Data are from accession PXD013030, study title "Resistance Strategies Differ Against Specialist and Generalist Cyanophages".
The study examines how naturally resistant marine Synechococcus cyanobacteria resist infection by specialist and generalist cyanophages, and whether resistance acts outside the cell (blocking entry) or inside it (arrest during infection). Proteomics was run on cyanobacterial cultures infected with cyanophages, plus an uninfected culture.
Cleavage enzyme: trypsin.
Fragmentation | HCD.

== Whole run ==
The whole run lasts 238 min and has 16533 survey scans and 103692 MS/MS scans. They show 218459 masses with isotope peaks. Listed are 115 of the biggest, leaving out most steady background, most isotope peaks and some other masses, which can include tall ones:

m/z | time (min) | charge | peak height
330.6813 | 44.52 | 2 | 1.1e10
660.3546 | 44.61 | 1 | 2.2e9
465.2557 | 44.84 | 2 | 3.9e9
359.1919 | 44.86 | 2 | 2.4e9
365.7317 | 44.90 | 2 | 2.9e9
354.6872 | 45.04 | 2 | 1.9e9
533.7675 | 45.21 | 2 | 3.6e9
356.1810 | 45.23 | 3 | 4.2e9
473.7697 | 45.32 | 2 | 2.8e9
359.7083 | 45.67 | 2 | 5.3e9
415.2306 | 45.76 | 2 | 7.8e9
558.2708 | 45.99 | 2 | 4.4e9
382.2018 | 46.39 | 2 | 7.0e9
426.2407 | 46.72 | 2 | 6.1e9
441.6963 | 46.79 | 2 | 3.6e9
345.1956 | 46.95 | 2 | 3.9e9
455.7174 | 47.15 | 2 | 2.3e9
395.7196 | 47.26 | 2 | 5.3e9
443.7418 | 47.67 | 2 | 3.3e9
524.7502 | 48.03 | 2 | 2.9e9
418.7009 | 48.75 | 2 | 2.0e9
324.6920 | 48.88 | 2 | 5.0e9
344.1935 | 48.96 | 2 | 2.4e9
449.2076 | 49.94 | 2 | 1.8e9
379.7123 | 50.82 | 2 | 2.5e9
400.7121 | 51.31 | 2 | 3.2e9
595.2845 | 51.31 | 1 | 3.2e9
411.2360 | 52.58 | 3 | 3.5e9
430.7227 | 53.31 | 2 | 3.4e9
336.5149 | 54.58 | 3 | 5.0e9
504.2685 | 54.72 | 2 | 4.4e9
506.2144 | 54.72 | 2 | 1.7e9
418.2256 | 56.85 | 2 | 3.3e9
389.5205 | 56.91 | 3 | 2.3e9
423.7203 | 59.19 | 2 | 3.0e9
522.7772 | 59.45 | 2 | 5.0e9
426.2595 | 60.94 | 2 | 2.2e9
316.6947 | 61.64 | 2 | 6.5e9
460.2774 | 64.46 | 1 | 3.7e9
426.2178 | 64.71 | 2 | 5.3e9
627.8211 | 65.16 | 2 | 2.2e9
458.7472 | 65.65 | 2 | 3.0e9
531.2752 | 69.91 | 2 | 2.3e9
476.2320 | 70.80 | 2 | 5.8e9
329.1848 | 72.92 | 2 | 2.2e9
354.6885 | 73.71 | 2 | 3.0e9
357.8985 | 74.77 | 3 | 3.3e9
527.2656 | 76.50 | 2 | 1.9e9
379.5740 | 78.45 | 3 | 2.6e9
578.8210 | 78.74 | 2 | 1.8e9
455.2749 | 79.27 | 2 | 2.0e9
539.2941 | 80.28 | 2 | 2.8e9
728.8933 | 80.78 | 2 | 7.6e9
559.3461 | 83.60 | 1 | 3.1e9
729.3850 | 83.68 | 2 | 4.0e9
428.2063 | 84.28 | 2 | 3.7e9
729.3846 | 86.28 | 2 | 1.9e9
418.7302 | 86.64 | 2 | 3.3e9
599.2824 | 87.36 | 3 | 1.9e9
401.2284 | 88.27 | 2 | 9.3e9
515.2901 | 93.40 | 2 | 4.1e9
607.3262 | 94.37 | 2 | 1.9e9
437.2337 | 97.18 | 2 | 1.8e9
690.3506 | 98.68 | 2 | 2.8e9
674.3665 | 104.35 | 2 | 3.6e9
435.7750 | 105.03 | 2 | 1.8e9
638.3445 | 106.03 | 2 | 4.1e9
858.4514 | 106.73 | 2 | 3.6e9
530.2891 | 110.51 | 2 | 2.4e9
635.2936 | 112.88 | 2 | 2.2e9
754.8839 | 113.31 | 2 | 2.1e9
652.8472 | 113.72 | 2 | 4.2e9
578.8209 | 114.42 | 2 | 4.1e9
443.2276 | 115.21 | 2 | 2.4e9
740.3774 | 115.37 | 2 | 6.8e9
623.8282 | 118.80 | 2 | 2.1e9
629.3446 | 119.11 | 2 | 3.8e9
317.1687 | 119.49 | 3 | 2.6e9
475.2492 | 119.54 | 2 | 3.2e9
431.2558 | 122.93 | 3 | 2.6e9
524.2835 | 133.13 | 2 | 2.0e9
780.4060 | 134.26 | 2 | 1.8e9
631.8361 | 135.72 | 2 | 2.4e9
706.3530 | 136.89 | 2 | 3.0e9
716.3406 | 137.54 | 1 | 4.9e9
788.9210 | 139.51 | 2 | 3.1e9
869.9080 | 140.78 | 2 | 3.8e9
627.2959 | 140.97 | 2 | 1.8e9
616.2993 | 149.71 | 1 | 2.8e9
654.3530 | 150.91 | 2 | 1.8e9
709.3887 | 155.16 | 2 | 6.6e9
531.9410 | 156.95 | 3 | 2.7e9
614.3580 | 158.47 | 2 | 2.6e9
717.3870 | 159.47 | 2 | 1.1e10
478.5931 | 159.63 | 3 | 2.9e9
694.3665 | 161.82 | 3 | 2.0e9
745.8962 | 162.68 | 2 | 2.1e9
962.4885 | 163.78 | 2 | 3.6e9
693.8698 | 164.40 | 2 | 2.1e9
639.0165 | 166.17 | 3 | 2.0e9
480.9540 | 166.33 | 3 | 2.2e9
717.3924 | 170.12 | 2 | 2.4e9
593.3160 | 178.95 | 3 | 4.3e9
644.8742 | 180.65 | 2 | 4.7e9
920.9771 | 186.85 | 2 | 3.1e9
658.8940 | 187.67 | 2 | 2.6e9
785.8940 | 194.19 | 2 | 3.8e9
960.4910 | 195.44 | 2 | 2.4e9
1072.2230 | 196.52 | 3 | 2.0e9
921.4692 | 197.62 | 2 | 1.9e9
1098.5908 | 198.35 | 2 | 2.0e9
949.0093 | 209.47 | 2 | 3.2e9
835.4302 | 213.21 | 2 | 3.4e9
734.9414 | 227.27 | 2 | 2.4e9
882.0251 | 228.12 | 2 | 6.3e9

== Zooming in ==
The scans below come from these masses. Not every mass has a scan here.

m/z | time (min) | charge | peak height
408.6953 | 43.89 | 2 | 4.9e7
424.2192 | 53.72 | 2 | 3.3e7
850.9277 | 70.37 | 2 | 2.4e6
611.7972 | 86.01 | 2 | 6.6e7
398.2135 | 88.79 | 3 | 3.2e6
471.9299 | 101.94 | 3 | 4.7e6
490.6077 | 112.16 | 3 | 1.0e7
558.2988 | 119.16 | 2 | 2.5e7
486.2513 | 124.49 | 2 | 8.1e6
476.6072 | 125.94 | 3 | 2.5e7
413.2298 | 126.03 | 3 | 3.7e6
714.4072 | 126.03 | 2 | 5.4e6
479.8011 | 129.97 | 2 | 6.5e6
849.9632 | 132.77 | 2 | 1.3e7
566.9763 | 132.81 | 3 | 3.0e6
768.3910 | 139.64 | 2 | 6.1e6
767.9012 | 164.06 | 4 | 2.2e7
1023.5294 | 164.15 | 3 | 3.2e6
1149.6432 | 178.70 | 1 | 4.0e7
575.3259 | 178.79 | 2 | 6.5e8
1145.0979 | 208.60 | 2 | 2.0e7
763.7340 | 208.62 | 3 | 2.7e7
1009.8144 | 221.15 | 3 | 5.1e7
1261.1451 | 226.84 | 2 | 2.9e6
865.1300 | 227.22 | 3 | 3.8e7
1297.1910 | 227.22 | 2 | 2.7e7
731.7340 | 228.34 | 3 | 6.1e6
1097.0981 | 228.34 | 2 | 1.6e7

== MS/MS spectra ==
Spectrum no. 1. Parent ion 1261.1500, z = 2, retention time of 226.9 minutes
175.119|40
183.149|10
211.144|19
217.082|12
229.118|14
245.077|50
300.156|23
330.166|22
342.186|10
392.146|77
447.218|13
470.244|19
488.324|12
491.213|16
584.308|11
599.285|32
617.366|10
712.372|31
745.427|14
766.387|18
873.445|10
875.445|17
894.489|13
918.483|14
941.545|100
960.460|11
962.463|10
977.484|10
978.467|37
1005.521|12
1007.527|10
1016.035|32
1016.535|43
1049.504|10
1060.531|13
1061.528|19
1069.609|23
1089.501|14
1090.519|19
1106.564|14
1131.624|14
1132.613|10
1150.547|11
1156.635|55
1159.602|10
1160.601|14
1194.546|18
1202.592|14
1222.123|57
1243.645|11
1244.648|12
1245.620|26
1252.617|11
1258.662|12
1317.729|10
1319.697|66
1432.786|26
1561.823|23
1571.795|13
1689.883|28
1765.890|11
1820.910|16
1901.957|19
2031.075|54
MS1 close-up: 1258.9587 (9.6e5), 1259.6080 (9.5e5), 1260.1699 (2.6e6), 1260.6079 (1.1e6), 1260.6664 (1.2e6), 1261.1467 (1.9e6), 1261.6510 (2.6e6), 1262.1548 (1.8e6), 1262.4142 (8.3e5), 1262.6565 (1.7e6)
Interpreted peaks: {"y1": 175.119, "y4": 488.324, "y5": 617.366, "y6": 745.427, "y8": 941.545, "y9": 1069.609, "y10": 1156.635, "y11": 1319.697, "y12": 1432.786, "y13": 1561.823, "y14": 1689.883, "y15": 1820.910, "y17": 2031.075, "y17 2+": 1016.035, "b2": 245.077, "b3": 392.146, "b4": 491.213, "b8": 960.460, "b9": 1089.501, "b10": 1202.592, "y17-NH3 2+": 1007.527, "a2": 217.082, "parent-NH3 2+": 1252.617, "internal-PL-CO": 183.149, "internal-PL": 211.144, "internal-ESL": 330.166, "internal-PLM": 342.186, "internal-PLMQ": 470.244, "internal-PLMQE": 599.285, "internal-PLMQEI": 712.372, "y17 2+ 13C": 1016.535}
Peptide candidates:
1) DEFVPLMQEIYSQPVQESLIR 90%

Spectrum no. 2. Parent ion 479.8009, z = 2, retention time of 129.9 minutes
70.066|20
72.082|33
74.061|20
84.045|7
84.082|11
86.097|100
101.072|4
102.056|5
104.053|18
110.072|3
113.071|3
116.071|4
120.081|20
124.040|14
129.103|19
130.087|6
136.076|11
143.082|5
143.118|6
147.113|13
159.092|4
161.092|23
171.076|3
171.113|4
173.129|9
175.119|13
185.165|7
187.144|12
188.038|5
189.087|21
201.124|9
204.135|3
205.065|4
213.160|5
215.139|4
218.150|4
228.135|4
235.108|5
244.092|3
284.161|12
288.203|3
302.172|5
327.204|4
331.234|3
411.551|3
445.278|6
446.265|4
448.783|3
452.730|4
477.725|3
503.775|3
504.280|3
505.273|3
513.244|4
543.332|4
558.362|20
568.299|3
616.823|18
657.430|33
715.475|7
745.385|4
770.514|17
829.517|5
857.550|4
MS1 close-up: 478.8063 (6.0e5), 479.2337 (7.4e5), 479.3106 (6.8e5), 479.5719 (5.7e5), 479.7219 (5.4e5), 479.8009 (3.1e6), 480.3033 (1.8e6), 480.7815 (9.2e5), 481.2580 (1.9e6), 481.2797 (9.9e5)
Interpreted peaks: {"y1": 147.113, "y2": 218.150, "y3": 331.234, "y4": 445.278, "y5": 558.362, "y6": 657.430, "y7": 770.514, "y8": 857.550, "b2": 189.087, "b3": 302.172, "y1-H2O": 129.103, "y1-NH3": 130.087, "y2-NH3": 201.124, "b2-H2O": 171.076, "b3-H2O": 284.161, "a1": 74.061, "a2": 161.092, "internal-IV-CO": 185.165, "internal-IV": 213.160, "internal-LN": 228.135, "internal-VLN": 327.204, "imm. V": 72.082, "imm. K-NH3": 84.082, "imm. L/I": 86.097}
Peptide candidates:
1) TSIVLNLAK 99%

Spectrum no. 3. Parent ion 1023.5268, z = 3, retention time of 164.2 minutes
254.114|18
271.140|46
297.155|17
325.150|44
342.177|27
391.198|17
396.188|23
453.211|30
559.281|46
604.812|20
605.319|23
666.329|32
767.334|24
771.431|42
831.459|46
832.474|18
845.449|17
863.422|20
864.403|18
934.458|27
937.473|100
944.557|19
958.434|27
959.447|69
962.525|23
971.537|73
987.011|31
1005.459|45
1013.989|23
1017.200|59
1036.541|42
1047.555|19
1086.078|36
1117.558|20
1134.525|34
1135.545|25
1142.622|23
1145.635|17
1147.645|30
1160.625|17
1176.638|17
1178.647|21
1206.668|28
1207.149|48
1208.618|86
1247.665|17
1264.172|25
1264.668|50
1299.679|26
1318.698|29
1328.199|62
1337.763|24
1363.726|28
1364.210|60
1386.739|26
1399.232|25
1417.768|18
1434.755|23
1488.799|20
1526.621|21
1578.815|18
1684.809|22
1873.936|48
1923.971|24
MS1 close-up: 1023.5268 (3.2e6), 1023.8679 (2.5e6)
Interpreted peaks: {"y7": 771.431, "y11": 1208.618, "y11 2+": 604.812, "y16": 1873.936, "y16 2+": 937.473, "y17 2+": 987.011, "y18 2+": 1036.541, "y19 2+": 1086.078, "y20 2+": 1142.622, "y22 2+": 1206.668, "y23 2+": 1264.172, "y24 2+": 1299.679, "y25 2+": 1328.199, "y26 2+": 1363.726, "y27 2+": 1399.232, "y28 2+": 1434.755, "b3": 271.140, "b4": 342.177, "y12-H2O": 1318.698, "b3-NH3": 254.114, "b4-NH3": 325.150, "b5-NH3": 396.188, "b6-NH3": 453.211, "b10-NH3": 767.334, "b14-H2O": 1176.638, "parent-H2O 3+": 1017.200, "internal-PYYNK": 666.329, "y11 2+ 13C": 605.319, "y23 2+ 13C": 1264.668}
Peptide candidates:
1) QAAAAGADGALVVVPYYNKPPQDGLAAHFR as its M+1 isotope 55%
2) Q[Deamidated]AAAAGADGALVVVPYYNKPPQDGLAAHFR 30%

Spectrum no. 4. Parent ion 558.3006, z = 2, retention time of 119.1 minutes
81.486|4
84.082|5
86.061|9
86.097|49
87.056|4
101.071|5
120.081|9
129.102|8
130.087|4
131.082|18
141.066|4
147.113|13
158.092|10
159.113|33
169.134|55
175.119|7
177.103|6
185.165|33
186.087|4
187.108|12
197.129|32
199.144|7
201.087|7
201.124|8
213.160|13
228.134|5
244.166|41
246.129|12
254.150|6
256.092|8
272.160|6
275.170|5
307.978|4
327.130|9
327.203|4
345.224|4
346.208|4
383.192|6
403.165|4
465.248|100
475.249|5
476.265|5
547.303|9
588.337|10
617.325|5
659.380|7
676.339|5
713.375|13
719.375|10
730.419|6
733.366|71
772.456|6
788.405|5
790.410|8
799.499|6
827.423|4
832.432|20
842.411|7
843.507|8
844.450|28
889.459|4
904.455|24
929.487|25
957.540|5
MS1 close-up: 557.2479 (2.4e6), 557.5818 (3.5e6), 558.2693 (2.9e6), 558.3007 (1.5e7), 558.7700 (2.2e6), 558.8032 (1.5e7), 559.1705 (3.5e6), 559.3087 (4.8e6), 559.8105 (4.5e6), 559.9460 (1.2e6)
Interpreted peaks: {"y1": 175.119, "y3": 345.224, "y4": 476.265, "y5": 547.303, "y6": 676.339, "y7": 733.366, "y8": 832.432, "y9": 929.487, "y9 2+": 465.248, "b2": 187.108, "y1-NH3": 158.092, "a2": 159.113, "internal-VP-CO": 169.134, "internal-VP": 197.129, "internal-EA": 201.087, "internal-PVG": 254.150, "internal-PVGE": 383.192, "imm. L/I": 86.097}
Peptide candidates:
1) SVPVGEAMLGR 99%

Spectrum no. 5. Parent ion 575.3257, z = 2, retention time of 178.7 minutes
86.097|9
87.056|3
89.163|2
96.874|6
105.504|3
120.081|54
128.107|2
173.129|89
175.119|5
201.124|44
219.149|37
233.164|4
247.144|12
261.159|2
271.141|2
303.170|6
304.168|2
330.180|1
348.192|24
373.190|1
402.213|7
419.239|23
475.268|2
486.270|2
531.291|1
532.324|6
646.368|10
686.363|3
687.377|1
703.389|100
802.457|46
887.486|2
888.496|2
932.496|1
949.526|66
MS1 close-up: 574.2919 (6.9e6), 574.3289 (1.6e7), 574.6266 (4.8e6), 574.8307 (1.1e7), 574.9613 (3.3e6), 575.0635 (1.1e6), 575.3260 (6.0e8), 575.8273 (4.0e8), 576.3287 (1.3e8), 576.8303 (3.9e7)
Interpreted peaks: {"y1": 175.119, "y3": 419.239, "y4": 532.324, "y5": 646.368, "y6": 703.389, "y7": 802.457, "y8": 949.526, "y8 2+": 475.268, "b2": 201.124, "b3": 348.192, "y3-NH3": 402.213, "y6-NH3": 686.363, "y8-NH3": 932.496, "b3-H2O": 330.180, "b5-H2O": 486.270, "a2": 173.129, "internal-FV-CO": 219.149, "internal-IF-CO": 233.164, "internal-FV": 247.144, "internal-IF": 261.159, "internal-VGN": 271.141, "internal-FVG": 304.168, "imm. L/I": 86.097, "imm. N": 87.056, "imm. F": 120.081}
Peptide candidates:
1) SIFVGNLPFR 99%

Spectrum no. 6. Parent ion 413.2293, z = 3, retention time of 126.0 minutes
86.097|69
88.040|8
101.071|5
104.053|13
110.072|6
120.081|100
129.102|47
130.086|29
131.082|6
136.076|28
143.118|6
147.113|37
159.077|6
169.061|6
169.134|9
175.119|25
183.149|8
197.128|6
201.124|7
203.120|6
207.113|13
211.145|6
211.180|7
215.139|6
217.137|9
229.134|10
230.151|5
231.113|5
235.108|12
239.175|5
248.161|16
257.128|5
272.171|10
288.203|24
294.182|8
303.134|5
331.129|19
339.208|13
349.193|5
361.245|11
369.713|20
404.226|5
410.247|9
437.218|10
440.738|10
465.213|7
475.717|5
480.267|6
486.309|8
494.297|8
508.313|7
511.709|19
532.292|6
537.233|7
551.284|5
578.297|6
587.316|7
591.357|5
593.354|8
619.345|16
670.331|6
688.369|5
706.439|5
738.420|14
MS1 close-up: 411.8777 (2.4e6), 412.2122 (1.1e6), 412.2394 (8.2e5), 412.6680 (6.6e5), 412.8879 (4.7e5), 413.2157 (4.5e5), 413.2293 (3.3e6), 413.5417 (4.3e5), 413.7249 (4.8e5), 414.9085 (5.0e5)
Interpreted peaks: {"y1": 175.119, "y2": 272.171, "y4": 480.267, "y5": 593.354, "y6": 706.439, "b2": 159.077, "b10 2+": 532.292, "a2": 131.082, "parent 2+": 619.345, "imm. L/I": 86.097, "imm. M": 104.053, "imm. H": 110.072}
Peptide candidates:
1) ASMEILLAHPR 65%

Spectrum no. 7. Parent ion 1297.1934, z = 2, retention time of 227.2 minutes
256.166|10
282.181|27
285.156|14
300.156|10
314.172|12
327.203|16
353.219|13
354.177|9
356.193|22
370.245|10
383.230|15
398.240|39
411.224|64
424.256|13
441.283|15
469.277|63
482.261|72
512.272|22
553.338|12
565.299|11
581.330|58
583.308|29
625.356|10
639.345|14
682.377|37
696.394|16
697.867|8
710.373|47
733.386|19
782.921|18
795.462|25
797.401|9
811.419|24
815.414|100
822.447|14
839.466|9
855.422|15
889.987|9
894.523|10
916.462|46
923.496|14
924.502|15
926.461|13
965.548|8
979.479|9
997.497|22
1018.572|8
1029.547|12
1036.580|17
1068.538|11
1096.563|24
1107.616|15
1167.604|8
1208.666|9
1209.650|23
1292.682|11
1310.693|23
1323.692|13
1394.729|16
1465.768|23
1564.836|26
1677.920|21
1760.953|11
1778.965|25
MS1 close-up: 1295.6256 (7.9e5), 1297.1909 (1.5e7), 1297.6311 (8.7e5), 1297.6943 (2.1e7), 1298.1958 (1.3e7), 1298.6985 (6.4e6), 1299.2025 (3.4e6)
Interpreted peaks: {"y8": 815.414, "y9": 916.462, "y10": 1029.547, "b3": 256.166, "b4": 327.203, "b5": 398.240, "b6": 469.277, "b10": 822.447, "b11": 923.496, "b12": 1036.580, "b13": 1107.616, "b14": 1208.666, "b15": 1323.692, "b16": 1394.729, "b17": 1465.768, "b18": 1564.836, "b19": 1677.920, "b20": 1778.965, "y8-H2O": 797.401, "b12-H2O": 1018.572, "b20-H2O": 1760.953, "a5": 370.245, "a6": 441.283, "internal-PAL": 282.181, "internal-EAV": 300.156, "internal-ALE": 314.172, "internal-PAGQ": 354.177, "internal-LTPA": 383.230, "internal-PALE": 411.224, "internal-PALEA": 482.261, "internal-PALEAV": 581.330, "b11 13C": 924.502}
Peptide candidates:
1) AALAAAPAGQTLATDAAVLTPALEAVES 99%

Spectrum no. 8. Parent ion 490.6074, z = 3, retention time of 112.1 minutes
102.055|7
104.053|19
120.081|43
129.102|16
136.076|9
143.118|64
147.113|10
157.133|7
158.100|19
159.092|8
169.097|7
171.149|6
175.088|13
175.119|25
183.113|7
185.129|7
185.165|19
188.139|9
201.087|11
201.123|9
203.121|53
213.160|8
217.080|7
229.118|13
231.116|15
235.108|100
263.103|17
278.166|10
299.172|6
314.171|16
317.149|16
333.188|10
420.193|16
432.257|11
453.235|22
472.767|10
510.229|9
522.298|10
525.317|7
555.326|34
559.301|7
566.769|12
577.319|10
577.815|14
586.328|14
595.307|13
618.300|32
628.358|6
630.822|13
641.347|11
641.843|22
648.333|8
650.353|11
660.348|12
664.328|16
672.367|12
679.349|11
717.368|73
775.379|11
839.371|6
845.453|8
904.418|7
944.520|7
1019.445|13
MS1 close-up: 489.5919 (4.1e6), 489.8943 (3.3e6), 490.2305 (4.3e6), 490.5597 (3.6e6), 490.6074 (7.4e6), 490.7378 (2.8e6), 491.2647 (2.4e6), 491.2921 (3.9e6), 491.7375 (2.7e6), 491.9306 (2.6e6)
Interpreted peaks: {"y1": 147.113, "y7": 845.453, "y8": 944.520, "y8 2+": 472.767, "y9 2+": 522.298, "y10 2+": 586.328, "y11 2+": 650.353, "b2": 299.172, "y1-H2O": 129.102, "y10-H2O 2+": 577.319, "y10-NH3 2+": 577.815, "y11-H2O 2+": 641.347, "y11-NH3 2+": 641.843, "a1": 143.118, "imm. E": 102.055}
Peptide candidates:
1) [Carbamidomethyl]-IQQVVNELRGEK 80%

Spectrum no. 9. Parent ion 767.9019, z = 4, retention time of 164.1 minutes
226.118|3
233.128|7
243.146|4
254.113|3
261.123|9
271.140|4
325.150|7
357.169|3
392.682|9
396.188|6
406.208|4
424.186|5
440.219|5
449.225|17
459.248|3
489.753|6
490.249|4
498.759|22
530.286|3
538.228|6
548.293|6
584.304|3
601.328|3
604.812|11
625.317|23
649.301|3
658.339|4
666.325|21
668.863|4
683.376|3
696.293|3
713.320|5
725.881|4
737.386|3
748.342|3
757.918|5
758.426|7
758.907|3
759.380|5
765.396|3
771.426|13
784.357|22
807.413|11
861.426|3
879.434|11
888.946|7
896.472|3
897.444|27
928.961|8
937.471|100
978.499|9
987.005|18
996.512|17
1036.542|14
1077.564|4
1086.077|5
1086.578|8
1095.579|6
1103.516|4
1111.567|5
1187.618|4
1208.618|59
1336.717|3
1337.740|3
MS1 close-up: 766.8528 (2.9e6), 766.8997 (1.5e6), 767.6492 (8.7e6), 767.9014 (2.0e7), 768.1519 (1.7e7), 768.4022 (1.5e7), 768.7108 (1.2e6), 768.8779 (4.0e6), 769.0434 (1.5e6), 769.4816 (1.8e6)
Interpreted peaks: {"y3": 459.248, "y4": 530.286, "y5": 601.328, "y7": 771.426, "y10": 1111.567, "y11": 1208.618, "y11 2+": 604.812, "y12": 1336.717, "y12 2+": 668.863, "y13 2+": 725.881, "y14 2+": 807.413, "y15 2+": 888.946, "y16 2+": 937.471, "y16 3+": 625.317, "y17 2+": 987.005, "y17 3+": 658.339, "y18 2+": 1036.542, "y19 2+": 1086.077, "b3": 271.140, "b9": 713.320, "b10": 784.357, "b11": 897.444, "b12": 996.512, "b13": 1095.579, "y9-H2O 2+": 498.759, "y16-NH3 2+": 928.961, "b3-NH3": 254.113, "b4-NH3": 325.150, "b5-NH3": 396.188, "b9-NH3": 696.293, "b11-H2O": 879.434, "b12-H2O": 978.499, "b13-H2O": 1077.564, "a3": 243.146, "internal-PQ": 226.118, "internal-PY-CO": 233.128, "internal-PY": 261.123, "internal-YNK": 406.208, "internal-PYY": 424.186, "internal-PYYN": 538.228, "internal-PYYNK": 666.325, "y19 2+ 13C": 1086.578}
Peptide candidates:
1) QAAAAGADGALVVVPYYNKPPQDGLAAHFR as its M+1 isotope 99%

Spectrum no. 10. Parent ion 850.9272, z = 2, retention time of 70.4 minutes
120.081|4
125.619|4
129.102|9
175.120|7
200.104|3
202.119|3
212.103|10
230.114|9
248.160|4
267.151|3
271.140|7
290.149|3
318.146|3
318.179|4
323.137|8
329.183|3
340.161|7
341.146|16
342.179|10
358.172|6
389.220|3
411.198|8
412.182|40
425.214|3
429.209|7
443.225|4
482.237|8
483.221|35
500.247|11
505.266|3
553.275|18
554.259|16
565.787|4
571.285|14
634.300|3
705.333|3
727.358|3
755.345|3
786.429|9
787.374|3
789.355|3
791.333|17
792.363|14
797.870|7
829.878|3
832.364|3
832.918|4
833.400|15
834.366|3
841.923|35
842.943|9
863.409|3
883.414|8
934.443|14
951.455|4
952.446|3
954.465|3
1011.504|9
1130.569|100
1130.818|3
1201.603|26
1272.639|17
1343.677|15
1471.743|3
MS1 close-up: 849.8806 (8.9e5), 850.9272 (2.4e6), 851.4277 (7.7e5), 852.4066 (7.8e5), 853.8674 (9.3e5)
Interpreted peaks: {"y2": 248.160, "y4": 505.266, "y5": 634.300, "y6": 705.333, "y7": 792.363, "y8": 863.409, "y9": 934.443, "y11": 1130.569, "y11 2+": 565.787, "y12": 1201.603, "y13": 1272.639, "y14": 1343.677, "y15": 1471.743, "b2": 230.114, "b3": 358.172, "b4": 429.209, "b5": 500.247, "b6": 571.285, "y15-H2O 2+": 727.358, "b2-H2O": 212.103, "b3-H2O": 340.161, "b3-NH3": 341.146, "b4-H2O": 411.198, "b4-NH3": 412.182, "b5-H2O": 482.237, "b5-NH3": 483.221, "b6-H2O": 553.275, "b6-NH3": 554.259, "a2": 202.119, "parent-H2O 2+": 841.923, "internal-QA": 200.104, "internal-QAA": 271.140, "internal-VAAS": 329.183, "internal-QAAA": 342.179}
Peptide candidates:
1) QTQAAAPVAASAEEQKT 99%

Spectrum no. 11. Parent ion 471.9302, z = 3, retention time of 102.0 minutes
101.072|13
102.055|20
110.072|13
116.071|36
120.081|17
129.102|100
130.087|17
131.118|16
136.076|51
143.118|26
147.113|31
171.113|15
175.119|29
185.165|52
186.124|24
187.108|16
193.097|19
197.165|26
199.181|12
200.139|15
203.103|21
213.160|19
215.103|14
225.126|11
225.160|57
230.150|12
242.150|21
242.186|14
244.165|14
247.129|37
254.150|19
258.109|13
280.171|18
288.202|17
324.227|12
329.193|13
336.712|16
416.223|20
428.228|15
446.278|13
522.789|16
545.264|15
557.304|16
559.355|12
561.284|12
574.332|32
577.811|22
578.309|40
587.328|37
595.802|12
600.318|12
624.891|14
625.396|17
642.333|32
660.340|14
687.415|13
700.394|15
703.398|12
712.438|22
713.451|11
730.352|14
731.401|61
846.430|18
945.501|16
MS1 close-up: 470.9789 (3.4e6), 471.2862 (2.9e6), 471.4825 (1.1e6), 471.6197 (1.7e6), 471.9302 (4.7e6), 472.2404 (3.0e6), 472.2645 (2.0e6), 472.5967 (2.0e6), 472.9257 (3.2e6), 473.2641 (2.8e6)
Interpreted peaks: {"y1": 147.113, "y6": 731.401, "y7": 846.430, "y8": 945.501, "y9 2+": 522.789, "b2": 242.150, "y1-H2O": 129.102, "y1-NH3": 130.087, "y10-H2O 2+": 577.811, "y10-NH3 2+": 578.309, "y11-NH3 2+": 642.333, "b2-NH3": 225.126, "imm. Q": 101.072, "imm. E": 102.055}
Peptide candidates:
1) IQQVVN[Deamidated]ELRGEK 99%

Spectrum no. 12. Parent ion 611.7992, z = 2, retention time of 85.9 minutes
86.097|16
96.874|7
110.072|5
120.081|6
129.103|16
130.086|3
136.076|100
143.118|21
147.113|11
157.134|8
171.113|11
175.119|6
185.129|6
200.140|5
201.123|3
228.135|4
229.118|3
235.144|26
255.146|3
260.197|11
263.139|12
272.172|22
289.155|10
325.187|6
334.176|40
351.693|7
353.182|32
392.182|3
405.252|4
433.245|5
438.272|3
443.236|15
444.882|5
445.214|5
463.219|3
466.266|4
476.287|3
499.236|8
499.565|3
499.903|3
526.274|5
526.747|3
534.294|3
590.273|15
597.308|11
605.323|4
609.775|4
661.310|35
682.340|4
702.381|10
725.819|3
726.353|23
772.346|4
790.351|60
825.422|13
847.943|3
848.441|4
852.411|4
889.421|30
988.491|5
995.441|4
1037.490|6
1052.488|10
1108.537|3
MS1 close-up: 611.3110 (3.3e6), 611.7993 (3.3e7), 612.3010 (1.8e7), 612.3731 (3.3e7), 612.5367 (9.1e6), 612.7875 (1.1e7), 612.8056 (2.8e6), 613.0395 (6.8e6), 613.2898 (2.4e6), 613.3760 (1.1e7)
Interpreted peaks: {"y1": 175.119, "y2": 272.172, "y4": 443.236, "y5": 590.273, "y6": 661.310, "y7": 790.351, "y8": 889.421, "y8 2+": 445.214, "y9": 1052.488, "y9 2+": 526.747, "b2": 171.113, "b3": 334.176, "b4": 433.245, "y2-NH3": 255.146, "y5-CH4SO": 526.274, "y6-CH4SO": 597.308, "y7-CH4SO": 726.353, "y7-H2O": 772.346, "y8-CH4SO": 825.422, "y9-CH4SO": 988.491, "a2": 143.118, "a4": 405.252, "internal-VE-CO": 201.123, "internal-VE": 229.118, "internal-YV-CO": 235.144, "internal-YV": 263.139, "internal-YVE": 392.182, "internal-YVEA": 463.219, "imm. L/I": 86.097, "imm. Y": 136.076}
Peptide candidates:
1) GLYVEAM[Oxidation]GNPR 99%

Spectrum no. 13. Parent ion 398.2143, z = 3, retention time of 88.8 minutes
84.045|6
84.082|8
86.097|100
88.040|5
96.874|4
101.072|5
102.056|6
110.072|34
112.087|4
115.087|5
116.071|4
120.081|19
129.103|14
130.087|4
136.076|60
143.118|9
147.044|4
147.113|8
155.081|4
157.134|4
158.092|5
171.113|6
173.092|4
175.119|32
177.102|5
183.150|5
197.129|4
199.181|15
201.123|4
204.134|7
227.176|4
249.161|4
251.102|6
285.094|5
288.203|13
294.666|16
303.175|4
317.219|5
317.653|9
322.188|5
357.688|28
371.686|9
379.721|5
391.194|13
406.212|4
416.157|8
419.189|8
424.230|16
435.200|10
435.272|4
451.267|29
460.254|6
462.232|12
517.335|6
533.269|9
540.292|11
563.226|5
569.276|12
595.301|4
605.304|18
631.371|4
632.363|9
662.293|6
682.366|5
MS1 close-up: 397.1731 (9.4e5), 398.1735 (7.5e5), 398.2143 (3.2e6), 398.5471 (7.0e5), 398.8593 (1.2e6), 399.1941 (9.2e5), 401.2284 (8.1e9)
Interpreted peaks: {"y1": 175.119, "y2": 288.203, "y3": 451.267, "y4 2+": 294.666, "y6 2+": 379.721, "b3": 435.200, "b5": 605.304, "b6 2+": 371.686, "y1-NH3": 158.092, "internal-LG-CO": 143.118, "internal-LG": 171.113, "imm. L/I": 86.097, "imm. D": 88.040, "imm. H": 110.072, "imm. R-NH3": 112.087, "imm. Y": 136.076}
Peptide candidates:
1) YRDLGHYLR 95%

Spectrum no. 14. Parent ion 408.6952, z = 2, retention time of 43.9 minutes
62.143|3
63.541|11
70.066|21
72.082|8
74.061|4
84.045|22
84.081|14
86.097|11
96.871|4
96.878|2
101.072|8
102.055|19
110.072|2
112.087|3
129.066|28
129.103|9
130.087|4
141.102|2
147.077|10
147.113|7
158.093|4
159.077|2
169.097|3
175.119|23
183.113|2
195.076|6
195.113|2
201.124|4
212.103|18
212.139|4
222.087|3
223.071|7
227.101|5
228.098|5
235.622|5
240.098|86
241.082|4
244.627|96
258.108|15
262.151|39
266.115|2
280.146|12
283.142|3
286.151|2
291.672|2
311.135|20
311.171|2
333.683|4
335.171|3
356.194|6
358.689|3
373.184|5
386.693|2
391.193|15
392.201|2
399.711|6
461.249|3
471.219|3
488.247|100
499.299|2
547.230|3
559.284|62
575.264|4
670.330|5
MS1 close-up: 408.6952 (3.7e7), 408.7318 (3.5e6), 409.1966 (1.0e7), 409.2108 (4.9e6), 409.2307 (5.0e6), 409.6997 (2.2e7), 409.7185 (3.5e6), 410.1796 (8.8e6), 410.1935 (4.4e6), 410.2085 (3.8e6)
Interpreted peaks: {"y1": 175.119, "y2": 262.151, "y3": 391.193, "y4": 488.247, "y4 2+": 244.627, "y5": 559.284, "y5 2+": 280.146, "b2": 258.108, "y1-NH3": 158.093, "y3-H2O": 373.184, "y4-NH3": 471.219, "y4-H2O 2+": 235.622, "y6-H2O 2+": 335.171, "b2-H2O": 240.098, "b2-NH3": 241.082, "b3-H2O": 311.135, "a1": 102.055, "internal-AP-CO": 141.102, "internal-AP": 169.097, "internal-PE": 227.101, "imm. P": 70.066, "imm. E-H2O": 84.045, "imm. Q": 101.072, "imm. R-NH3": 112.087}
Peptide candidates:
1) EQAPESR 99%

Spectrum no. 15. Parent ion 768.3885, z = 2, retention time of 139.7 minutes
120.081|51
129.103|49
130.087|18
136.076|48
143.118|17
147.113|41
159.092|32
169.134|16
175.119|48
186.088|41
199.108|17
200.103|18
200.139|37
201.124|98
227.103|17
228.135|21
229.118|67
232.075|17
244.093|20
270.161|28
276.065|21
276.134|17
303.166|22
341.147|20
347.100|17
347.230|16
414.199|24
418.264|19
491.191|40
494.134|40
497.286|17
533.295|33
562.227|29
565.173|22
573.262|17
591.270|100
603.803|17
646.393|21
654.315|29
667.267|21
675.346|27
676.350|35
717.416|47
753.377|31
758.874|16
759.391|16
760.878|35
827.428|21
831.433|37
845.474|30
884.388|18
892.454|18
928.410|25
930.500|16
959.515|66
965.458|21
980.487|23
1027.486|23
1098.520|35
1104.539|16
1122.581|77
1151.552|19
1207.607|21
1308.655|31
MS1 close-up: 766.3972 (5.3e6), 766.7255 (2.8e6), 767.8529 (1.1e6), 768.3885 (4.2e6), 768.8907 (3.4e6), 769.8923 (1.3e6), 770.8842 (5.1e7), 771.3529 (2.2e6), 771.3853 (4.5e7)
Interpreted peaks: {"y1": 147.113, "y3": 347.230, "y4": 418.264, "y5": 533.295, "y7": 717.416, "y8": 845.474, "y9": 959.515, "y10": 1122.581, "b2": 229.118, "b4": 414.199, "y1-H2O": 129.103, "y1-NH3": 130.087, "a2": 201.124, "parent-H2O 2+": 759.391, "imm. Y": 136.076}
Peptide candidates:
1) DLGQYNQALDATVK 99%
Probable co-eluting peptide: NITGGYVSQALAGER (2+, m/z 768.40): y1 175.119, b2 228.135, y8 831.433, y9 930.500, y12 1207.607, y13 1308.655

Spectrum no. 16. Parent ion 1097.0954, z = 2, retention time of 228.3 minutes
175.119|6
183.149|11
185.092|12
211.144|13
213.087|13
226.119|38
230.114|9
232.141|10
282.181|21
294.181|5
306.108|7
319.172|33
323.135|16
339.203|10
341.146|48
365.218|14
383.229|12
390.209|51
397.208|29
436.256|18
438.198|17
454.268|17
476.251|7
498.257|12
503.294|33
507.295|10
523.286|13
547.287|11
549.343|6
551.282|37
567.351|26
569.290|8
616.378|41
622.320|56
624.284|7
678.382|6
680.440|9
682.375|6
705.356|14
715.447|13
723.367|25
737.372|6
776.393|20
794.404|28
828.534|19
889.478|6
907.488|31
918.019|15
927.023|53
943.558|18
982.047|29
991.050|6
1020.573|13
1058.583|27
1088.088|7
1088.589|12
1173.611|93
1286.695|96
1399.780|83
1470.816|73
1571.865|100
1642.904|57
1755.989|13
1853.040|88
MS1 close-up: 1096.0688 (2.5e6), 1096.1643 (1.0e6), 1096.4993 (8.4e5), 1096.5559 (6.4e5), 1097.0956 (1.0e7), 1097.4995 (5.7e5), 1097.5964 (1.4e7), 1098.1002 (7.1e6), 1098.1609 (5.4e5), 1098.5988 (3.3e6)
Interpreted peaks: {"y1": 175.119, "y2": 232.141, "y3": 319.172, "y4": 390.209, "y5": 503.294, "y6": 616.378, "y7": 715.447, "y8": 828.534, "y9": 943.558, "y10": 1058.583, "y11": 1173.611, "y12": 1286.695, "y13": 1399.780, "y14": 1470.816, "y15": 1571.865, "y16": 1642.904, "y17": 1755.989, "y18": 1853.040, "y18 2+": 927.023, "y19 2+": 991.050, "b2": 213.087, "b3": 341.146, "b4": 438.198, "b5": 551.282, "b6": 622.320, "b7": 723.367, "b8": 794.404, "b9": 907.488, "b10": 1020.573, "y18-H2O 2+": 918.019, "y19-H2O 2+": 982.047, "b3-H2O": 323.135, "b7-H2O": 705.356, "b8-H2O": 776.393, "b9-H2O": 889.478, "a2": 185.092, "a5": 523.286, "parent-H2O 2+": 1088.088, "internal-PL-CO": 183.149, "internal-PL": 211.144, "internal-PQ": 226.119, "internal-PLA": 282.181, "internal-QPL": 339.203, "internal-PLAT": 383.229, "internal-PQPL": 436.256, "internal-PLATA": 454.268, "internal-PQPLA": 507.295, "internal-PLATAL": 567.351, "parent-H2O 2+ 13C": 1088.589}
Peptide candidates:
1) DPQPLATALIDDDLVLLASGR 99%

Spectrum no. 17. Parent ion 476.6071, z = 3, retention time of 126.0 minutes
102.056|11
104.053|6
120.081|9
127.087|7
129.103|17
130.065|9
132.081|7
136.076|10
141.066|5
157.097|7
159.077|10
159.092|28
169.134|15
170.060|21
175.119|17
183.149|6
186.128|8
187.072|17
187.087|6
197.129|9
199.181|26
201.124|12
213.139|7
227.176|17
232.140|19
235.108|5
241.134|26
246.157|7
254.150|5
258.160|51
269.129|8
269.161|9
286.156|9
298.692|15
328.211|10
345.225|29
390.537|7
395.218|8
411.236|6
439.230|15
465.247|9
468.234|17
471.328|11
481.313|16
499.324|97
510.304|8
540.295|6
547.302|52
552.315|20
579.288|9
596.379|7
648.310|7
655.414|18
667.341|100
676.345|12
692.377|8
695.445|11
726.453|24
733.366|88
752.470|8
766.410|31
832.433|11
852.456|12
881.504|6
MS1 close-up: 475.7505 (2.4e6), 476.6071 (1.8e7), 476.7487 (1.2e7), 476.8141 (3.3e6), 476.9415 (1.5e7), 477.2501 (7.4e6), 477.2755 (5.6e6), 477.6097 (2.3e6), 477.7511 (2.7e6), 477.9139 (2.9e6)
Against scan 4, this peptide measures about 312.21 Da heavier. The peaks in common include that scan's y1, y3, y5, y6, y7, y8 and y9 2+. Shifted by that mass: that scan's b2 to 499.324 (b5 here).
Interpreted peaks: {"y1": 175.119, "y2": 232.140, "y3": 345.225, "y5": 547.302, "y6": 676.345, "y7": 733.366, "y8": 832.433, "y9 2+": 465.247, "b5": 499.324, "b6": 596.379, "b6 2+": 298.692, "b7": 695.445, "b8": 752.470, "b9": 881.504, "b5-H2O": 481.313, "a5": 471.328, "internal-PVG": 254.150, "imm. E": 102.056, "imm. M": 104.053}
Peptide candidates:
1) KIASVPVGEAMLGR 99%

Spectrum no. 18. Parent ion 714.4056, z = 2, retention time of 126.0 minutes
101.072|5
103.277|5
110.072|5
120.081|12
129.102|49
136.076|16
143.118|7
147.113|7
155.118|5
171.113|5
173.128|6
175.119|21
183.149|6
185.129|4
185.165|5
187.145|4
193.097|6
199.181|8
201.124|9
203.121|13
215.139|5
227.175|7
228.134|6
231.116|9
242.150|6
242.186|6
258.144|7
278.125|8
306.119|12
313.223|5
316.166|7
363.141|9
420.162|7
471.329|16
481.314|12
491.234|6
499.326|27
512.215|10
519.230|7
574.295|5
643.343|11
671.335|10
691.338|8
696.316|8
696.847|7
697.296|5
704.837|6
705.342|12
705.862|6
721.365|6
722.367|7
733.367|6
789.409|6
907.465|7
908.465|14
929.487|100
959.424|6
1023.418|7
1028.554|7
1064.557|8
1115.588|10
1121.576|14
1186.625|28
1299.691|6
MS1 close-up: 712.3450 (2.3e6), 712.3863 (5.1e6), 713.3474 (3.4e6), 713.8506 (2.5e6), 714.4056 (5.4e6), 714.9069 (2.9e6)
The same neutral mass as scan 17, at another charge and at about the same time. Recurring here: that scan's b5, y1 and y7.
Interpreted peaks: {"y1": 175.119, "y7": 733.367, "y9": 929.487, "y10": 1028.554, "y11": 1115.588, "y12": 1186.625, "b2": 242.186, "b3": 313.223, "b5": 499.326, "b5-H2O": 481.314, "a5": 471.329, "internal-ASV": 258.144}
Peptide candidates:
1) KIASVPVGEAMLGR 99%

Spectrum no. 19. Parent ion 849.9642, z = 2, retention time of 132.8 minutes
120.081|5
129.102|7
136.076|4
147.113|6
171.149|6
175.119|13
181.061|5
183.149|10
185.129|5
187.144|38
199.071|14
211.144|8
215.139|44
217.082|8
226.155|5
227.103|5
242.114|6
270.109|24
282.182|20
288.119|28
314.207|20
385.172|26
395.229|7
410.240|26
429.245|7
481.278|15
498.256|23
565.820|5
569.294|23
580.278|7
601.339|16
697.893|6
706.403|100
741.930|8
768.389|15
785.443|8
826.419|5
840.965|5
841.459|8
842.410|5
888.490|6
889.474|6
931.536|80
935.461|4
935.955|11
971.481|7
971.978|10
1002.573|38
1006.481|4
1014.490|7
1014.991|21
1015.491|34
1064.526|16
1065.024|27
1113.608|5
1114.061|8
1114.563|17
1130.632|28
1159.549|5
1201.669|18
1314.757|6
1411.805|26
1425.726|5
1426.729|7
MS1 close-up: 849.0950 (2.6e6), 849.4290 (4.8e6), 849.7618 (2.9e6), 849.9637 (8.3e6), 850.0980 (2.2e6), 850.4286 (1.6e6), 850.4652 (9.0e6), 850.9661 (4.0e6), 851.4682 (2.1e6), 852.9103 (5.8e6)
Interpreted peaks: {"y1": 175.119, "y8": 931.536, "y9": 1002.573, "y10": 1130.632, "y10 2+": 565.820, "y11": 1201.669, "y11 2+": 601.339, "y12": 1314.757, "y13": 1411.805, "y13 2+": 706.403, "y14 2+": 741.930, "y15 2+": 785.443, "b2": 217.082, "b3": 288.119, "b4": 385.172, "b5": 498.256, "b6": 569.294, "b8": 768.389, "y10-NH3": 1113.608, "y13-NH3 2+": 697.893, "b2-H2O": 199.071, "b3-H2O": 270.109, "parent-H2O 2+": 840.965, "internal-PL-CO": 183.149, "internal-LA": 185.129, "internal-PL": 211.144, "internal-PK": 226.155, "internal-APL": 282.182, "internal-PLAQ": 410.240, "internal-PLAQA": 481.278, "imm. Y": 136.076, "parent-H2O 2+ 13C": 841.459}
Peptide candidates:
1) [Acetyl]-SSAPLAQAPKPSLAYR 99%

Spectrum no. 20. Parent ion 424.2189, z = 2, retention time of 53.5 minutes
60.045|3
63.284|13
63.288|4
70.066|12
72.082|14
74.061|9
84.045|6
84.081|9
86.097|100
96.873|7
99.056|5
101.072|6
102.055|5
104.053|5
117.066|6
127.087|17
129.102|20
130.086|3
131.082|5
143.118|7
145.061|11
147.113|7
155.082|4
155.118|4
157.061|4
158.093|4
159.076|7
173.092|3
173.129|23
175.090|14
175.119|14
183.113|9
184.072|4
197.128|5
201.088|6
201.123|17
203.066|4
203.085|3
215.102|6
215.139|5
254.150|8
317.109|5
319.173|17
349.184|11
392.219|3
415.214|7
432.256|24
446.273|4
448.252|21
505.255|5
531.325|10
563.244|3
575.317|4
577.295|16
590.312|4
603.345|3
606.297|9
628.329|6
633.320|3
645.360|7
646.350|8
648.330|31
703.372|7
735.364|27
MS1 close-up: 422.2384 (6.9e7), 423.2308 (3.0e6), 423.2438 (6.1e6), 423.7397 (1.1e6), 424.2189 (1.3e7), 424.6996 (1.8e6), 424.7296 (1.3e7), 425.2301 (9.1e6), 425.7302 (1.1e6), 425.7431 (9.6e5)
Interpreted peaks: {"y1": 175.119, "y3": 319.173, "y4": 432.256, "y5": 531.325, "y6": 646.350, "y7": 703.372, "b2": 145.061, "b4": 317.109, "y1-NH3": 158.093, "b3-H2O": 184.072, "a2": 117.066, "parent-H2O 2+": 415.214, "imm. S": 60.045, "imm. V": 72.082, "imm. L/I": 86.097}
Peptide candidates:
1) GSGDVISGR 99%

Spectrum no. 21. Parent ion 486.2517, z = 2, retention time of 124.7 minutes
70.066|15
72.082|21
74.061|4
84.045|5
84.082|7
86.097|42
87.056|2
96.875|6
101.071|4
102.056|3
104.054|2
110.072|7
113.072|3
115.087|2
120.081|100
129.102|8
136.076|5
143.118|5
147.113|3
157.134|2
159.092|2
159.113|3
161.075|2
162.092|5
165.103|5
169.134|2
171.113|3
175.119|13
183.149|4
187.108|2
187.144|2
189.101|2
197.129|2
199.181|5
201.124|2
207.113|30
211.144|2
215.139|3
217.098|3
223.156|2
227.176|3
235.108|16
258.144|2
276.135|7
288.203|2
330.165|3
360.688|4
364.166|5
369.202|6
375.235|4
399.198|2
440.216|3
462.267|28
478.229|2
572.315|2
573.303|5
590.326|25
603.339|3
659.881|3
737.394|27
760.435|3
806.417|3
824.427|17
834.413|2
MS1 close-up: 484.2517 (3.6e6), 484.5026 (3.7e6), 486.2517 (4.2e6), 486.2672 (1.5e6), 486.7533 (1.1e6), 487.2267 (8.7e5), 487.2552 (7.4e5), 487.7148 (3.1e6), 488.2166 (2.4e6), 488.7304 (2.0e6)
Interpreted peaks: {"y1": 175.119, "y2": 288.203, "y3": 375.235, "y4": 462.267, "y5": 590.326, "y6": 737.394, "y6 2+": 369.202, "y7": 824.427, "b2": 235.108, "y5-H2O": 572.315, "y5-NH3": 573.303, "y6-NH3 2+": 360.688, "y7-H2O": 806.417, "b2-H2O": 217.098, "b3-H2O": 364.166, "a2": 207.113, "internal-SI": 201.124, "internal-FQ": 276.135, "imm. Q-NH3": 84.045, "imm. L/I": 86.097, "imm. Q": 101.071, "imm. F": 120.081}
Peptide candidates:
1) FSFQSSIR 99%

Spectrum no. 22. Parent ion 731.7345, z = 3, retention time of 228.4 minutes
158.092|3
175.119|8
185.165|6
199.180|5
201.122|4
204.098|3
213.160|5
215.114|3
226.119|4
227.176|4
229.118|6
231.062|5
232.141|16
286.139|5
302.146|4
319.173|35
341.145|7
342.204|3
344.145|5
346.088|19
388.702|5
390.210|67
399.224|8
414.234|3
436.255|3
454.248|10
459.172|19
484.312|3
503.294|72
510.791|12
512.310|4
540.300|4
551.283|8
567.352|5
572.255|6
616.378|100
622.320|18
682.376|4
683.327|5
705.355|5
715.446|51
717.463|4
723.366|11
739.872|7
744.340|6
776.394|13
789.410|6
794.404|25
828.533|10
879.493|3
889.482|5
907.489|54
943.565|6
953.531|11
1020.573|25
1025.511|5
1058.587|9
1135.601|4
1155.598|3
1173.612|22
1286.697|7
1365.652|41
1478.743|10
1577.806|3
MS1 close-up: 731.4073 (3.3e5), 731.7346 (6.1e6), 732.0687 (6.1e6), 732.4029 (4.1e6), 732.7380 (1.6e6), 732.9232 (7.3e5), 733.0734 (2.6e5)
Same neutral mass as scan 16, at another charge and at about the same time. Shared peaks include scan 16's y5, y6, y7, y8, y9, y10, y11 and y12.
Interpreted peaks: {"y1": 175.119, "y2": 232.141, "y3": 319.173, "y4": 390.210, "y5": 503.294, "y6": 616.378, "y7": 715.446, "y8": 828.533, "y9": 943.565, "y10": 1058.587, "y11": 1173.612, "y12": 1286.697, "b3": 341.145, "b5": 551.283, "b6": 622.320, "b7": 723.366, "b8": 794.404, "b9": 907.489, "b10": 1020.573, "b11": 1135.601, "b13": 1365.652, "b14": 1478.743, "b15": 1577.806, "y1-NH3": 158.092, "y2-NH3": 215.114, "y3-NH3": 302.146, "y11-H2O": 1155.598, "b7-H2O": 705.355, "b8-H2O": 776.394, "b9-H2O": 889.482, "a9": 879.493, "internal-LV-CO": 185.165, "internal-LI-CO": 199.180, "internal-ID-CO": 201.122, "internal-LV": 213.160, "internal-PQ": 226.119, "internal-LI": 227.176, "internal-ID": 229.118, "internal-DD": 231.062, "internal-LID": 342.204, "internal-IDD": 344.145, "internal-DDD": 346.088, "internal-PQPL": 436.255, "internal-IDDD": 459.172, "internal-PLATAL": 567.352}
Peptide candidates:
1) DPQPLATALIDDDLVLLASGR 98%

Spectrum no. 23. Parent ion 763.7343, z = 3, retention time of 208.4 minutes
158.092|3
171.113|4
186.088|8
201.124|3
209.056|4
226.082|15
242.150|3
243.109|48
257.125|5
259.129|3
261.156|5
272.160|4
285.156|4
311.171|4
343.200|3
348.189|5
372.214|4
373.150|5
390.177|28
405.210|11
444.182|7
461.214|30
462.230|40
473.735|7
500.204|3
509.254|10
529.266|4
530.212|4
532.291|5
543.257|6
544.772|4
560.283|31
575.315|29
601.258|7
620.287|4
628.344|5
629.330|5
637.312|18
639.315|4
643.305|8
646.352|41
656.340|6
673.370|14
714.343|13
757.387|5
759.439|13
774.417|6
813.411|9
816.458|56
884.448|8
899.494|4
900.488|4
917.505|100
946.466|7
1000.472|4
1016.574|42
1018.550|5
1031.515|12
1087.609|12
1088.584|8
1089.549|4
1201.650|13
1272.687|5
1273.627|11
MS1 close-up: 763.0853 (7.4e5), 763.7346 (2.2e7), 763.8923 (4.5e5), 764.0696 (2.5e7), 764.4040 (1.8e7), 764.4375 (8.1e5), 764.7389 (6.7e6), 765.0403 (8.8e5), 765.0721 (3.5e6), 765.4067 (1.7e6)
Interpreted peaks: {"y2": 261.156, "y3": 348.189, "y4": 405.210, "y5": 462.230, "y6": 575.315, "y7": 646.352, "y8": 759.439, "y9": 816.458, "y10": 917.505, "y11": 1016.574, "y12": 1087.609, "y13": 1201.650, "y14": 1272.687, "b2": 243.109, "b3": 390.177, "b4": 461.214, "b5": 560.283, "b6": 673.370, "b7": 774.417, "b9": 946.466, "b13": 1273.627, "y7-H2O": 628.344, "y7-NH3": 629.330, "y10-H2O": 899.494, "y10-NH3": 900.488, "b2-NH3": 226.082, "b3-NH3": 373.150, "b5-NH3": 543.257, "b6-NH3": 656.340, "b7-NH3": 757.387, "b10-NH3": 1000.472, "a5": 532.291, "internal-AN-CO": 158.092, "internal-AV": 171.113, "internal-AN": 186.088, "internal-VT": 201.124, "internal-GIA": 242.150, "internal-AAN": 257.125, "internal-AVT": 272.160, "internal-NAV": 285.156, "internal-TGIA": 343.200}
Peptide candidates:
1) NQFAVLTN[Deamidated]GAANAVTGIALGGSNK 95%

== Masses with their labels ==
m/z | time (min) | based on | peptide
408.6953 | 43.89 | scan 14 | EQAPESR
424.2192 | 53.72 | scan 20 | GSGDVISGR
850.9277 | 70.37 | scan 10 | QTQAAAPVAASAEEQKT
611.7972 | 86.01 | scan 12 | GLYVEAM[Oxidation]GNPR
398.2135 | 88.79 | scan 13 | YRDLGHYLR
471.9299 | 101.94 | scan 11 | IQQVVN[Deamidated]ELRGEK
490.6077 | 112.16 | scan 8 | [Carbamidomethyl]-IQQVVNELRGEK (uncertain)
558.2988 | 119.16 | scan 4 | SVPVGEAMLGR
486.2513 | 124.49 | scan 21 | FSFQSSIR
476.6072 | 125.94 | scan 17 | KIASVPVGEAMLGR
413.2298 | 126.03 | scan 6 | ASMEILLAHPR (uncertain)
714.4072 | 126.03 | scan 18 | KIASVPVGEAMLGR
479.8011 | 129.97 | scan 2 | TSIVLNLAK
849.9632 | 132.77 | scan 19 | [Acetyl]-SSAPLAQAPKPSLAYR
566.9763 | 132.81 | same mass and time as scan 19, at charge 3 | [Acetyl]-SSAPLAQAPKPSLAYR
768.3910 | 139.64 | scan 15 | DLGQYNQALDATVK
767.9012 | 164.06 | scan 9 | QAAAAGADGALVVVPYYNKPPQDGLAAHFR as its M+1 isotope
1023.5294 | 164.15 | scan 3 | QAAAAGADGALVVVPYYNKPPQDGLAAHFR as its M+1 isotope (uncertain)
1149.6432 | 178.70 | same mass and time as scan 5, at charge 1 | SIFVGNLPFR
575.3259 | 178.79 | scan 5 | SIFVGNLPFR
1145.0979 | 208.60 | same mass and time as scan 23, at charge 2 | NQFAVLTN[Deamidated]GAANAVTGIALGGSNK
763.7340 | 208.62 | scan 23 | NQFAVLTN[Deamidated]GAANAVTGIALGGSNK
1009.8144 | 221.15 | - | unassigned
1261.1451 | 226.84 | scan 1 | DEFVPLMQEIYSQPVQESLIR
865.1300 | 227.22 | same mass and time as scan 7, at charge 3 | AALAAAPAGQTLATDAAVLTPALEAVES
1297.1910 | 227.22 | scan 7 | AALAAAPAGQTLATDAAVLTPALEAVES
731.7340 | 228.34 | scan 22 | DPQPLATALIDDDLVLLASGR
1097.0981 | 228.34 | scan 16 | DPQPLATALIDDDLVLLASGR